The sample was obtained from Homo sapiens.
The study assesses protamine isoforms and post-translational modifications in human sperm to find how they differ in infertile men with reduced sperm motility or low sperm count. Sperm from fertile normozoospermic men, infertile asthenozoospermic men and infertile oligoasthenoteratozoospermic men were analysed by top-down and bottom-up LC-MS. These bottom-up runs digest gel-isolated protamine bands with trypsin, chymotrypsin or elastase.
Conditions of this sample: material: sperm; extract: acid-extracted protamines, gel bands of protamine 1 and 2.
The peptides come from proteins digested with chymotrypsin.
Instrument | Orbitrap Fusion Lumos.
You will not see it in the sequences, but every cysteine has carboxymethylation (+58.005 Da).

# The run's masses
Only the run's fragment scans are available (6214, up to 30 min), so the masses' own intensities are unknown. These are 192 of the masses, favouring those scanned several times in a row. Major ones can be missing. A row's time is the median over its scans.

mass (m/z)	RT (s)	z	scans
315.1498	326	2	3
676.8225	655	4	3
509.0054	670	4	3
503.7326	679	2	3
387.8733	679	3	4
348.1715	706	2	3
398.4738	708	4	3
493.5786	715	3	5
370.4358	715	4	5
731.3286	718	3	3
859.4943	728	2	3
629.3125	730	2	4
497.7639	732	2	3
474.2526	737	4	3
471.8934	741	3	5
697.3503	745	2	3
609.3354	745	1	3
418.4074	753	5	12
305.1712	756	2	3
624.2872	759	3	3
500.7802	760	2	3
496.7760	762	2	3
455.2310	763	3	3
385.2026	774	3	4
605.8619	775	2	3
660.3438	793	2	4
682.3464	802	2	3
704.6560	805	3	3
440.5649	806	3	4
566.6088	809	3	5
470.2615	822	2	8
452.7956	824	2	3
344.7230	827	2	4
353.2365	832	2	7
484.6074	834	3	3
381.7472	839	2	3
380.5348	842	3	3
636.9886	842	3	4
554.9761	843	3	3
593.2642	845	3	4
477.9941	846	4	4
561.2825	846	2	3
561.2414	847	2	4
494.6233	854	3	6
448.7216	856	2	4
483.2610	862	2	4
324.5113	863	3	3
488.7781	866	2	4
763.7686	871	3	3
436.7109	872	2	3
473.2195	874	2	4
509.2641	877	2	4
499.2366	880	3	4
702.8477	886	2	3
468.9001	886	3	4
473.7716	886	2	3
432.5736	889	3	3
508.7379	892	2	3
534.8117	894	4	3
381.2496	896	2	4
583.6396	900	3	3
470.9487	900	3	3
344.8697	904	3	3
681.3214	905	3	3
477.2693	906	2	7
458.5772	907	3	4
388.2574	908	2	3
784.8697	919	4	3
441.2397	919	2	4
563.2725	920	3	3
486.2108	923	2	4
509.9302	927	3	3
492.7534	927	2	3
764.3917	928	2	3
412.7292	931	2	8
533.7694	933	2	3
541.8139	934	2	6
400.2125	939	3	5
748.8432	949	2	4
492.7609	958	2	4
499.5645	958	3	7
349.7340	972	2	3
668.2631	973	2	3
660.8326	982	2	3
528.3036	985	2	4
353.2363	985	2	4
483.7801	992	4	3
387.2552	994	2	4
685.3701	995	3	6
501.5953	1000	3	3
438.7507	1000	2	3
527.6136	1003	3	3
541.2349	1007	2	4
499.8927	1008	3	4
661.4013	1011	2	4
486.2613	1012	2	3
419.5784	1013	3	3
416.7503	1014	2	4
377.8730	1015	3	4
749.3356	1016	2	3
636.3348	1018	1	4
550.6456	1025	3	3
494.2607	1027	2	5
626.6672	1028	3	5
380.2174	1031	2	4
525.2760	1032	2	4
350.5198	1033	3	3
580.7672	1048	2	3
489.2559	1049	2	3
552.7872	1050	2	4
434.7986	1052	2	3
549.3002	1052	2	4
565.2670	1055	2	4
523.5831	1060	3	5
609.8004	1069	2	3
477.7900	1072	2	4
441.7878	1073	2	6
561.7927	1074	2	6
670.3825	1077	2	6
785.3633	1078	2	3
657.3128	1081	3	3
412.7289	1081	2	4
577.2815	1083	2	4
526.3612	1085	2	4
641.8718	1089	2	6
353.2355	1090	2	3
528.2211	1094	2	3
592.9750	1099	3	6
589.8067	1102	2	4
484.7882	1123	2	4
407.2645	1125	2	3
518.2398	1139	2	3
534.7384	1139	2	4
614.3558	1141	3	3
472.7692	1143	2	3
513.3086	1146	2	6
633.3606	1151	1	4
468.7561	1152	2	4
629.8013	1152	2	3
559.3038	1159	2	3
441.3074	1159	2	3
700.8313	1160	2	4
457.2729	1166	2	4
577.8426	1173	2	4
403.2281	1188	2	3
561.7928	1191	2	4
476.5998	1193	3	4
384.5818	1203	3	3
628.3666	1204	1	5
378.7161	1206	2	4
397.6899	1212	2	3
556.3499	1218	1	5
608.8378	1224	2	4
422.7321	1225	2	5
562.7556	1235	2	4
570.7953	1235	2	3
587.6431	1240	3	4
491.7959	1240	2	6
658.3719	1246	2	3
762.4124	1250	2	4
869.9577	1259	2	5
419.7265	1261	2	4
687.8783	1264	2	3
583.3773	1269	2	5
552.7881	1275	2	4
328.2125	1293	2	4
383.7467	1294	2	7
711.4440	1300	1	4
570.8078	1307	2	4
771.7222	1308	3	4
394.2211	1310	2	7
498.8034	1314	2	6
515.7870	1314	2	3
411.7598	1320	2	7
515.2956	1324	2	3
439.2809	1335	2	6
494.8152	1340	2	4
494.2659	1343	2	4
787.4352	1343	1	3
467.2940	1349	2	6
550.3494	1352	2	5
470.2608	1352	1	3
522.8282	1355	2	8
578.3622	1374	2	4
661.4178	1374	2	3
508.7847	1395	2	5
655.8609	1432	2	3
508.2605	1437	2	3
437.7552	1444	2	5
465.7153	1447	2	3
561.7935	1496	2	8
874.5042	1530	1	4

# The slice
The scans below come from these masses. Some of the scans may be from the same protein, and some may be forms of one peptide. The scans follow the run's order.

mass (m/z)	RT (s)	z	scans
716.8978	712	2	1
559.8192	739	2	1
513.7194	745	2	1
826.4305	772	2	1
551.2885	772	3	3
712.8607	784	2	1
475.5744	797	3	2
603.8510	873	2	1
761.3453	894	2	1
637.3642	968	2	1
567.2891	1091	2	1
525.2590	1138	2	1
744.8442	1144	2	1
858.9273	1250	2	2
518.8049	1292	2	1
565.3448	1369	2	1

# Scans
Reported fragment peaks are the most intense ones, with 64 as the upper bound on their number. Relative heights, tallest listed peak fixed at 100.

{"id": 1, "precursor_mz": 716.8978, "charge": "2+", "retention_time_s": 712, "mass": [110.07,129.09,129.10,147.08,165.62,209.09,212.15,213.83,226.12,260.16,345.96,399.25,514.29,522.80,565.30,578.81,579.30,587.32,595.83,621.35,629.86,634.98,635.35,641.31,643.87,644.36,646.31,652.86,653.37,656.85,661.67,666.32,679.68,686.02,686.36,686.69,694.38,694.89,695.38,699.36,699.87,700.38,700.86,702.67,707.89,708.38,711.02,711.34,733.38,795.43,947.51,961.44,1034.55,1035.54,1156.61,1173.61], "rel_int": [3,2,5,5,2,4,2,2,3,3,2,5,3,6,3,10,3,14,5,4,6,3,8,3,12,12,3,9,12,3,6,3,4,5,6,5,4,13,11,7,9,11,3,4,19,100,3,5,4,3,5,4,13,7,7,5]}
Sequence: NKRSTITSREIQ
Reliability: confident
Other contenders: nothing close
From: Histone H2B type 1-L (H2BC13, Q99880) (or a close relative)
Peak assignments: 708.38 is prec-NH3++, 707.89 is prec-H2O++, 587.32 is b5, 1034.55 is y9, 644.36 is b11++ M+1, 643.87 is b11++, 578.81 is b10-NH3++, 635.35 is b11-NH3++, 1156.61 is b10-NH3, 522.80 is b9++, 1173.61 is b10, 947.51 is y8, 399.25 is b3, 595.83 is y10++, 147.08 is y1, 733.38 is y6, 514.29 is b9-NH3++, 260.16 is y2, 226.12 is b2-NH3

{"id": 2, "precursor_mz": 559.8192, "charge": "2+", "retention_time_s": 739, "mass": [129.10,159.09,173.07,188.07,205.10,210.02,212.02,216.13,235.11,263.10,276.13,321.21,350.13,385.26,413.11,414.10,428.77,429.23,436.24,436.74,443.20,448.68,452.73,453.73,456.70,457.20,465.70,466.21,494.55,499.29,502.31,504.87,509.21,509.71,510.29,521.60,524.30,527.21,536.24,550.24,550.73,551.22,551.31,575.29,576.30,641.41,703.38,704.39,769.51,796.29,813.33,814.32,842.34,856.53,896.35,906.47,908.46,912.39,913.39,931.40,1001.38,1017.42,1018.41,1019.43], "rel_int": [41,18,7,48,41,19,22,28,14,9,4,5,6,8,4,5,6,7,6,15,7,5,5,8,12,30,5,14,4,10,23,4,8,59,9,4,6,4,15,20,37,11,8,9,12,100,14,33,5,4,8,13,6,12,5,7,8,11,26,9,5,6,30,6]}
Sequence: DFSKPGIKRA
Reliability: confident
Other contenders: nothing close
From: Spermatogenesis-associated protein 32 (SPATA32, Q96LK8)
Peak assignments: 641.41 is y6, 502.31 is y9++, 235.11 is a2, 856.53 is y8, 263.10 is b2, 575.29 is b5, 385.26 is y7++, 551.31 is prec-NH3++, 428.77 is y8++, 350.13 is b3, 321.21 is y6++, 769.51 is y7

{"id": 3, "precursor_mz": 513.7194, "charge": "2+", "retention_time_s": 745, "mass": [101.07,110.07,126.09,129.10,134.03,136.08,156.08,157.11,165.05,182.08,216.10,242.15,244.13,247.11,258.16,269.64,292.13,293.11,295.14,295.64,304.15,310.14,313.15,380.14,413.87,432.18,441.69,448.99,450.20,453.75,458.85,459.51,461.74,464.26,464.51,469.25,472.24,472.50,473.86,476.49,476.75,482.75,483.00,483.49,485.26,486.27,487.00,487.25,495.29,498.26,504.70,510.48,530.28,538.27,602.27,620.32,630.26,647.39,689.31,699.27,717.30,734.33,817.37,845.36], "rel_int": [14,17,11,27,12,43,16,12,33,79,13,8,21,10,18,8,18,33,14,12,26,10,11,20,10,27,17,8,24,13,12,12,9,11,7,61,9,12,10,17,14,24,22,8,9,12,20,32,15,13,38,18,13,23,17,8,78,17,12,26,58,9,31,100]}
Sequence: RTPNCSQY
Reliability: confident
Other contenders: nothing close
From: Serine protease inhibitor Kazal-type 2 (SPINK2, P20155)
Peak assignments: 845.36 is b7, 182.08 is y1, 630.26 is b5, 469.25 is b4, 717.30 is b6, 136.08 is imm. Y, 293.11 is y2-NH3, 380.14 is y3-NH3, 258.16 is b2, 292.13 is y2-H2O, 602.27 is a5, 101.07 is imm. Q, 310.14 is y2

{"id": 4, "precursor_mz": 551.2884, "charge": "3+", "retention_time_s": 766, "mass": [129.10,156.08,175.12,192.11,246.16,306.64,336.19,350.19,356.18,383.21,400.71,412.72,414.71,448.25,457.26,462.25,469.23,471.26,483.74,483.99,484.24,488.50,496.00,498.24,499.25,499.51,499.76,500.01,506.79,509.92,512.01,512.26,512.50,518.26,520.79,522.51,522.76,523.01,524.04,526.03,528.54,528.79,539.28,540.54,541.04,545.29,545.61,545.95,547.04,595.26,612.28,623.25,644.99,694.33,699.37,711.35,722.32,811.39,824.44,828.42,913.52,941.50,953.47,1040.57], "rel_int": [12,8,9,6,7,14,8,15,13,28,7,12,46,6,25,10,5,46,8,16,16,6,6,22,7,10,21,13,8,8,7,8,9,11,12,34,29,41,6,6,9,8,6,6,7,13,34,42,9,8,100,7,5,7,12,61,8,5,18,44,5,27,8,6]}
Sequence: KRTSPEELVNDHAR
Reliability: confident
Other contenders: nothing close
From: Sperm protein associated with the nucleus on the X chromosome C (SPANXC, Q9NY87) (or a close relative)
Peak assignments: 612.28 is y5, 711.35 is y6, 471.26 is b8++, 414.71 is b7++, 828.42 is b7, 545.95 is prec-NH3+++ M+1, 545.61 is prec-NH3+++, 383.21 is y3, 941.50 is b8, 498.24 is y4, 824.44 is y7, 350.19 is b6++, 306.64 is y5++, 699.37 is b6, 412.72 is y7++, 520.79 is b9++, 462.25 is b8-H2O++, 175.12 is y1, 953.47 is y8, 595.26 is y5-NH3, 694.33 is y6-NH3, 246.16 is y2, 1040.57 is b9, 192.11 is y3++, 811.39 is b7-NH3, 469.23 is internal PEEL

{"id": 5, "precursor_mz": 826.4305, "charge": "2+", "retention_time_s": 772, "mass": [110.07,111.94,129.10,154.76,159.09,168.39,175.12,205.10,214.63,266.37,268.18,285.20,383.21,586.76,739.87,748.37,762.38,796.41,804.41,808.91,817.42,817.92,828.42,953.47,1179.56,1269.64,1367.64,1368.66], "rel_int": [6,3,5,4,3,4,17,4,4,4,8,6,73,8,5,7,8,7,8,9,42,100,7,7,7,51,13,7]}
The same neutral mass as scan 4, at another charge and at about the same time. The peaks in common include that scan's b7, y1, y3 and y8.
Sequence: KRTSPEELVNDHAR
Reliability: confident
Other contenders: nothing close
From: Sperm protein associated with the nucleus on the X chromosome C (SPANXC, Q9NY87) (or a close relative)
Peak assignments: 817.92 is prec-NH3++, 383.21 is y3, 1269.64 is b11, 817.42 is prec-H2O++, 175.12 is y1, 1367.64 is y12, 762.38 is y13++, 268.18 is b2-NH3, 1179.56 is y10, 828.42 is b7, 953.47 is y8, 110.07 is imm. H, 285.20 is b2

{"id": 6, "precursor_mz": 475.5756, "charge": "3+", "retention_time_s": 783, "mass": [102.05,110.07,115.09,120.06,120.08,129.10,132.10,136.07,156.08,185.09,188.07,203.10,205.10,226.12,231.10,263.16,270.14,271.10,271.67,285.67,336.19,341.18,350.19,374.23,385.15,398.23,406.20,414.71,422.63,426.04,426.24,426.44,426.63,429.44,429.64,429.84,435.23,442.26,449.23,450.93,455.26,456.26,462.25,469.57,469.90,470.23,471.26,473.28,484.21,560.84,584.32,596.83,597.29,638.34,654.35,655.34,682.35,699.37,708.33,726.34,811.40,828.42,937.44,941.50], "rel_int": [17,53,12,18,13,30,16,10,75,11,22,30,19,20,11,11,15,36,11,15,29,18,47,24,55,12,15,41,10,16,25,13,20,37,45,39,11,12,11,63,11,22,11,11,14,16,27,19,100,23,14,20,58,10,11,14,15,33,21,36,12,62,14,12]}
Against scan 4, this peptide measures about 227.14 Da lighter. The peaks in common include that scan's b6, b6++, b7, b7++, b8 and b8++. Shifted by that mass: scan 4's y3 to 156.08 (y1 here), y4 to 271.10 (y2 here), y5 to 385.15 (y3 here), y6 to 484.21 (y4 here), y7 to 597.29 (y5 here).
Sequence: KRTSPEELVNDH
Reliability: confident
Other contenders: nothing close
From: Sperm protein associated with the nucleus on the X chromosome C (SPANXC, Q9NY87) (or a close relative)
Peak assignments: 484.21 is y4, 156.08 is y1, 828.42 is b7, 597.29 is y5, 385.15 is y3, 110.07 is imm. H, 350.19 is b6++, 414.71 is b7++, 271.10 is y2, 726.34 is y6, 699.37 is b6, 471.26 is b8++, 456.26 is b4-NH3, 708.33 is y6-H2O, 473.28 is b4, 341.18 is b6-H2O++, 102.05 is imm. E, 470.23 is prec-NH3+++ M+1, 285.67 is b5++, 682.35 is b6-NH3, 406.20 is b7-NH3++, 469.90 is prec-NH3+++, 941.50 is b8, 811.40 is b7-NH3, 185.09 is internal SP, 469.57 is prec-H2O+++, 462.25 is b8-H2O++

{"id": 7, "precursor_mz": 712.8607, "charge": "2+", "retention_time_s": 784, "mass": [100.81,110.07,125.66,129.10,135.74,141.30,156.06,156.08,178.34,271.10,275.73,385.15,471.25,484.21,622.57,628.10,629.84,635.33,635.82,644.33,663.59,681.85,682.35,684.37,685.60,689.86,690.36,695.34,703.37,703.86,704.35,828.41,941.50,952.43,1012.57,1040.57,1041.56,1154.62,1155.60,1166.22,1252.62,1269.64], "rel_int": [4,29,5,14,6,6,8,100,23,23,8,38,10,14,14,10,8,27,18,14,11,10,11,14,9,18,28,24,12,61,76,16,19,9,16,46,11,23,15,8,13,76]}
Same neutral mass as scan 6, at another charge and at about the same time. Shared peaks include that scan's b7, b8, b8++, y1, y2, y3 and y4.
Sequence: KRTSPEELVNDH
Reliability: confident
Other contenders: nothing close
From: Sperm protein associated with the nucleus on the X chromosome C (SPANXC, Q9NY87) (or a close relative)
Peak assignments: 156.08 is y1, 704.35 is prec-NH3++, 1269.64 is b11, 703.86 is prec-H2O++, 1040.57 is b9, 385.15 is y3, 110.07 is imm. H, 635.33 is b11++, 271.10 is y2, 1154.62 is b10, 941.50 is b8, 828.41 is b7, 1012.57 is a9, 484.21 is y4, 1252.62 is b11-NH3, 682.35 is b6-NH3, 471.25 is b8++, 952.43 is y8

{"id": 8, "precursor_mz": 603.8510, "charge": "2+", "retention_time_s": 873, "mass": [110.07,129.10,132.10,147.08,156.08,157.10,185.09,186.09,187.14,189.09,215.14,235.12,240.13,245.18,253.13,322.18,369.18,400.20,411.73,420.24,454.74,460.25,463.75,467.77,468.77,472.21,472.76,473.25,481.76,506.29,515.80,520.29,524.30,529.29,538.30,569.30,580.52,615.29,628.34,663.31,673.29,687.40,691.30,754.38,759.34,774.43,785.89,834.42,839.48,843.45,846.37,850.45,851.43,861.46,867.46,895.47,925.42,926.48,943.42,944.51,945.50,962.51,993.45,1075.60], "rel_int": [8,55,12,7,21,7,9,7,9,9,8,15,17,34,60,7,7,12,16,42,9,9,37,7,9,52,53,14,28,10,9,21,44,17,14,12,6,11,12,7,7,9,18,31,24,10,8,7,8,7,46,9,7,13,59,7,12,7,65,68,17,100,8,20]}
Sequence: KLKTSESSTIL
Reliability: confident
Other contenders: nothing close
From: Sperm protein associated with the nucleus on the X chromosome C (SPANXC, Q9NY87) (or a close relative)
Peak assignments: 962.51 is b9, 944.51 is b9-H2O, 245.18 is y2, 481.76 is b9++, 520.29 is y5, 1075.60 is b10, 529.29 is b10-H2O++, 538.30 is b10++, 861.46 is b8, 132.10 is y1, 774.43 is b7, 687.40 is b6, 843.45 is b8-H2O

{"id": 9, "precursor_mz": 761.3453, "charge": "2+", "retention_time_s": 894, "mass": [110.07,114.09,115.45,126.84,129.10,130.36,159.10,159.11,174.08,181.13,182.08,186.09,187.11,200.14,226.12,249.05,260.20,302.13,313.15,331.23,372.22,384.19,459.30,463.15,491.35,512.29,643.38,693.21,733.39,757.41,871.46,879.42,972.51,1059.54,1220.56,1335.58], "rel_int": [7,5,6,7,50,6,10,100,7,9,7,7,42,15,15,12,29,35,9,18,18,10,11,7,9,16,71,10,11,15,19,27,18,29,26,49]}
Sequence: SVDCSTNNPSQAKL
Reliability: confident
Other contenders: nothing close
From: Clusterin (CLU, P10909)
Peak assignments: 159.11 is a2, 643.38 is y6, 1335.58 is y12, 187.11 is b2, 302.13 is b3, 1059.54 is y10, 260.20 is y2, 1220.56 is y11, 871.46 is y8, 331.23 is y3, 972.51 is y9, 200.14 is internal AK, 757.41 is y7, 249.05 is internal CS, 459.30 is y4, 384.19 is internal PSQA, 313.15 is internal PSQ, 463.15 is b4, 114.09 is y1-H2O

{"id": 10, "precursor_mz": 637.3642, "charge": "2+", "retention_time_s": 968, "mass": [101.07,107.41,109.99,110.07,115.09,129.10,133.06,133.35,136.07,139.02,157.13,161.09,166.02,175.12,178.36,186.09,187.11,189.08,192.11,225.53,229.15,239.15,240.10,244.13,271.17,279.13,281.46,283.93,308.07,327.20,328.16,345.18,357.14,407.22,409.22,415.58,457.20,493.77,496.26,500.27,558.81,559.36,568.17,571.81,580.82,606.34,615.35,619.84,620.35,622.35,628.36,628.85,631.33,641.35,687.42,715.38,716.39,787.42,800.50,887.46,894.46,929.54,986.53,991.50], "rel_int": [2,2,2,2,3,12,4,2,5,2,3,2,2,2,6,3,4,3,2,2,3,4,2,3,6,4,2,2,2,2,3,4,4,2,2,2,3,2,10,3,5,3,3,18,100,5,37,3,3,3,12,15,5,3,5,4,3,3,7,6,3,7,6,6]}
Sequence: TSREIQTAVRL
Reliability: confident
Other contenders: nothing close
From: Histone H2B type 1-L (H2BC13, Q99880) (or a close relative)
Peak assignments: 571.81 is b10++, 628.85 is prec-NH3++, 628.36 is prec-H2O++, 800.50 is y7, 929.54 is y8, 887.46 is b8, 986.53 is b9, 271.17 is y2-NH3, 687.42 is y6, 715.38 is b6, 345.18 is b3, 328.16 is b3-NH3, 457.20 is b4-NH3, 189.08 is b2, 559.36 is y5, 161.09 is a2, 493.77 is b9++, 101.07 is imm. Q

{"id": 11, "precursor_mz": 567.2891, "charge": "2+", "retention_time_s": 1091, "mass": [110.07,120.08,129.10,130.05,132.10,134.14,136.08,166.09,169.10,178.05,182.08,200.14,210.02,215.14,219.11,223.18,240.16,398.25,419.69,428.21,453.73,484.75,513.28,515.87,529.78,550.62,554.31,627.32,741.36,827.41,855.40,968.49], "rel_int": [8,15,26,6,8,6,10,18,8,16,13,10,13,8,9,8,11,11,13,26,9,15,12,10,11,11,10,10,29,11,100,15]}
Sequence: RIQDNNNLF
Reliability: confident
Other contenders: nothing close
From: Transmembrane and coiled-coil domain-containing protein 2 (TMCO2, Q7Z6W1)
Peak assignments: 855.40 is b7, 741.36 is b6, 428.21 is b7++, 166.09 is y1, 120.08 is imm. F, 484.75 is b8++, 968.49 is b8, 419.69 is b7-NH3++, 513.28 is b4, 398.25 is b3, 827.41 is a7, 627.32 is b5

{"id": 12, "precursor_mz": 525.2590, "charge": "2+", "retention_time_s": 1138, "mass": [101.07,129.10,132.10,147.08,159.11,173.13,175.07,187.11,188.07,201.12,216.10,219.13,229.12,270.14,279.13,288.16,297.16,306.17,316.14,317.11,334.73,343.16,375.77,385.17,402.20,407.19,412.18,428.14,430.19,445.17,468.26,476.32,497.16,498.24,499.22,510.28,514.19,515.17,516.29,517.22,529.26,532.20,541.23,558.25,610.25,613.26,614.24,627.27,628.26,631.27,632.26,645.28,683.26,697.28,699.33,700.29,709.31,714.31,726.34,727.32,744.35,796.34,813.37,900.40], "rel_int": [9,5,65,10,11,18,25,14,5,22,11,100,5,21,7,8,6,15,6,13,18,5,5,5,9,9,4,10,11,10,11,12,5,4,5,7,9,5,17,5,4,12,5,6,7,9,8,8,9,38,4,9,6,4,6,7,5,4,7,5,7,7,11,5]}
Sequence: VSQSNDLSSL
Reliability: confident
Other contenders: nothing close
From: Sperm acrosome-associated protein 9 (SPACA9, Q96E40)
Peak assignments: 219.13 is y2, 132.10 is y1, 631.27 is b6, 175.07 is internal SS, 201.12 is y2-H2O, 306.17 is y3, 187.11 is b2, 317.11 is internal SND, 430.19 is internal SNDL, 813.37 is b8-H2O, 159.11 is a2, 216.10 is internal SQ, 147.08 is internal SS-CO, 445.17 is internal QSND, 101.07 is imm. Q, 402.20 is b4, 613.26 is b6-H2O, 288.16 is y3-H2O, 614.24 is b6-NH3, 726.34 is b7-H2O, 744.35 is b7, 297.16 is b3-H2O, 499.22 is b5-NH3, 900.40 is b9-H2O, 343.16 is internal NDL, 727.32 is b7-NH3, 229.12 is internal DL, 385.17 is b4-NH3

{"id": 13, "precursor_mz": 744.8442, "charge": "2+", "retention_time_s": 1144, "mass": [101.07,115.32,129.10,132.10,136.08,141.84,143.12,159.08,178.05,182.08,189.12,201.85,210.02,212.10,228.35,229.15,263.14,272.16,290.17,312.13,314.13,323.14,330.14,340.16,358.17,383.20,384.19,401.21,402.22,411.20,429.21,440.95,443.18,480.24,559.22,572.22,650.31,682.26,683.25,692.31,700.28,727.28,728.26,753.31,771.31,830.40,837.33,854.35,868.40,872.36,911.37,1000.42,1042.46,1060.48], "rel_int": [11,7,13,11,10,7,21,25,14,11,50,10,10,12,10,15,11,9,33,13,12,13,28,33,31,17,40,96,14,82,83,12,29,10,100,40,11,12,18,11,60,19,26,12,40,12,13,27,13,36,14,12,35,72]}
Sequence: ASGGGVPTDEEQATGL
Reliability: probable
Other contenders: nothing close
From: Cytochrome c oxidase subunit 5B, mitochondrial (COX5B, P10606)
Peak assignments: 401.21 is a6, 429.21 is b6, 411.20 is b6-H2O, 1060.48 is y10, 700.28 is internal PTDEEQ, 189.12 is y2, 572.22 is internal PTDEE, 1042.46 is y10-H2O, 290.17 is y3, 358.17 is internal QATG, 443.18 is internal PTDE, 330.14 is b5, 159.08 is b2, 312.13 is b5-H2O, 1000.42 is b11, 314.13 is internal PTD, 132.10 is y1, 101.07 is imm. Q, 272.16 is y3-H2O

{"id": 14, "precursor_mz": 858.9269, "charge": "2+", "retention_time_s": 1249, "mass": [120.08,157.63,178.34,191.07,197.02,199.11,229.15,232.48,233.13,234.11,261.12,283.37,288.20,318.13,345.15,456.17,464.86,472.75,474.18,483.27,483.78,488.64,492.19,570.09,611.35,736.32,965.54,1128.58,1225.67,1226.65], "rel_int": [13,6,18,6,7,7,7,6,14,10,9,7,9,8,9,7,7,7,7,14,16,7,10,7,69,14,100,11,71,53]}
Sequence: SSTDTPYPGSLPPELR
Reliability: probable
Other contenders: nothing close
From: Leucine-rich repeat-containing protein 37A (LRRC37A, A6NMS7) (or a close relative)
Peak assignments: 965.54 is y9, 1225.67 is y11, 611.35 is y5, 483.27 is y9++, 233.13 is internal PY-CO, 492.19 is b5, 288.20 is y2, 261.12 is internal PY, 318.13 is internal TDT, 199.11 is internal TP, 474.18 is b5-H2O

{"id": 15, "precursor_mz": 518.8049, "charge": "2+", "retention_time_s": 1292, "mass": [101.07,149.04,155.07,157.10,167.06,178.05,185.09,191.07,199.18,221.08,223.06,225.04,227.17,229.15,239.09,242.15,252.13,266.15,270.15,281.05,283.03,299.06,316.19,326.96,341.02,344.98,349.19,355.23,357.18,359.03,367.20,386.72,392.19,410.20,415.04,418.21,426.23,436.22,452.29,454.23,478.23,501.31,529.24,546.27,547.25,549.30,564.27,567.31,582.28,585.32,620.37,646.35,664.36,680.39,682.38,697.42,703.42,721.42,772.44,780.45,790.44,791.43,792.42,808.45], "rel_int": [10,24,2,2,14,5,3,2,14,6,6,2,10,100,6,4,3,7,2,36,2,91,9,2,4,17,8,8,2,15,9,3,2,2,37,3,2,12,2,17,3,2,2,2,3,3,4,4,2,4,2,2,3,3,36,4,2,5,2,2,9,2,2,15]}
Sequence: LLQPPATSPL
Reliability: confident
Other contenders: nothing close
From: Spermatogenesis-associated protein 32 (SPATA32, Q96LK8)
Peak assignments: 229.15 is y2, 682.38 is y7, 454.23 is internal PPATS, 808.45 is b8, 199.18 is a2, 101.07 is imm. Q, 227.17 is b2, 790.44 is b8-H2O, 316.19 is y3, 367.20 is internal PPAT, 355.23 is b3, 266.15 is internal PPA, 721.42 is b7, 567.31 is y6-H2O, 585.32 is y6, 664.36 is y7-H2O, 252.13 is internal PAT-H2O, 620.37 is b6, 357.18 is internal PATS, 703.42 is b7-H2O, 792.42 is y8-H2O, 791.43 is b8-NH3, 780.45 is a8, 270.15 is internal PAT

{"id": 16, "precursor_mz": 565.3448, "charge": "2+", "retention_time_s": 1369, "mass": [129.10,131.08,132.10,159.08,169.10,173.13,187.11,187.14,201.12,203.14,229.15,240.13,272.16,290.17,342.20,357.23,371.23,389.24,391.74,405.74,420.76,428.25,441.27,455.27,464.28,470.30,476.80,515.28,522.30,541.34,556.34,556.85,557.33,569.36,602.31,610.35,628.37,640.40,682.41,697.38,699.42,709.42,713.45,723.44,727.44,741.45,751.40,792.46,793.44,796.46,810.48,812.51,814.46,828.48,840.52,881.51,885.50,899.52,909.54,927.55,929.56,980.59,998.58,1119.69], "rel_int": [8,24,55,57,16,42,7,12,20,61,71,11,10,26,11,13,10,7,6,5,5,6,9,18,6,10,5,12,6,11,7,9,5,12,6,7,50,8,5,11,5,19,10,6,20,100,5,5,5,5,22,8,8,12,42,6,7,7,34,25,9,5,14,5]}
Sequence: SLAKDLIVSAL
Reliability: probable
Other contenders: nothing close
Peak assignments: 741.45 is b7, 203.14 is y2, 159.08 is internal SA, 132.10 is y1, 628.37 is b6, 173.13 is a2, 840.52 is b8, 909.54 is b9-H2O, 290.17 is y3, 927.55 is b9, 131.08 is internal SA-CO, 201.12 is b2, 455.27 is b9-H2O++, 169.10 is internal VS-H2O, 515.28 is b5, 342.20 is internal DLI, 371.23 is b7++, 272.16 is b3, 470.30 is internal KDLI, 713.45 is a7, 441.27 is internal DLIV, 929.56 is y9, 556.34 is prec-H2O++, 187.11 is internal VS, 389.24 is y4, 610.35 is b6-H2O, 428.25 is internal LAKD, 464.28 is b9++, 723.44 is b7-H2O, 420.76 is b8++

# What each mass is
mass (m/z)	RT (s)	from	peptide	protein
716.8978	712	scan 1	NKRSTITSREIQ	H2BC13 (or a close relative)
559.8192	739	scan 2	DFSKPGIKRA	SPATA32
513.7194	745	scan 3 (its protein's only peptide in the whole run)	RTPNCSQY	SPINK2 (rests on one peptide)
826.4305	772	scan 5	KRTSPEELVNDHAR	SPANXC (or a close relative)
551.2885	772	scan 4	KRTSPEELVNDHAR	SPANXC (or a close relative)
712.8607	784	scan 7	KRTSPEELVNDH	SPANXC (or a close relative)
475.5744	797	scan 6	KRTSPEELVNDH	SPANXC (or a close relative)
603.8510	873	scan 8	KLKTSESSTIL	SPANXC (or a close relative)
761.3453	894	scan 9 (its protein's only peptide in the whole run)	SVDCSTNNPSQAKL	CLU (rests on one peptide)
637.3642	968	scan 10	TSREIQTAVRL	H2BC13 (or a close relative)
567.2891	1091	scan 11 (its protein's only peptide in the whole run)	RIQDNNNLF	TMCO2 (rests on one peptide)
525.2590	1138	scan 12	VSQSNDLSSL	SPACA9
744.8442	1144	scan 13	ASGGGVPTDEEQATGL	COX5B
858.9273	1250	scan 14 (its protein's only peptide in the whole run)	SSTDTPYPGSLPPELR	LRRC37A (or a close relative) (rests on one peptide)
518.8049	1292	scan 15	LLQPPATSPL	SPATA32
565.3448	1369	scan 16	SLAKDLIVSAL	-

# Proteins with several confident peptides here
- Scans 1 and 10: 2 peptides of Histone H2B type 1-L (H2BC13, Q99880). These scans cover residues 85-101 of its 126 residues. Each could also come from a close relative.
- Scans 2 and 15: 2 peptides of Spermatogenesis-associated protein 32 (SPATA32, Q96LK8). These scans cover residues 323-332 and 340-349 of its 384 residues.
- Scans 4, 5, 6, 7 and 8: 3 peptides of Sperm protein associated with the nucleus on the X chromosome C (SPANXC, Q9NY87). These scans cover residues 41-51 and 60-73 of its 97 residues. Each could also come from a close relative.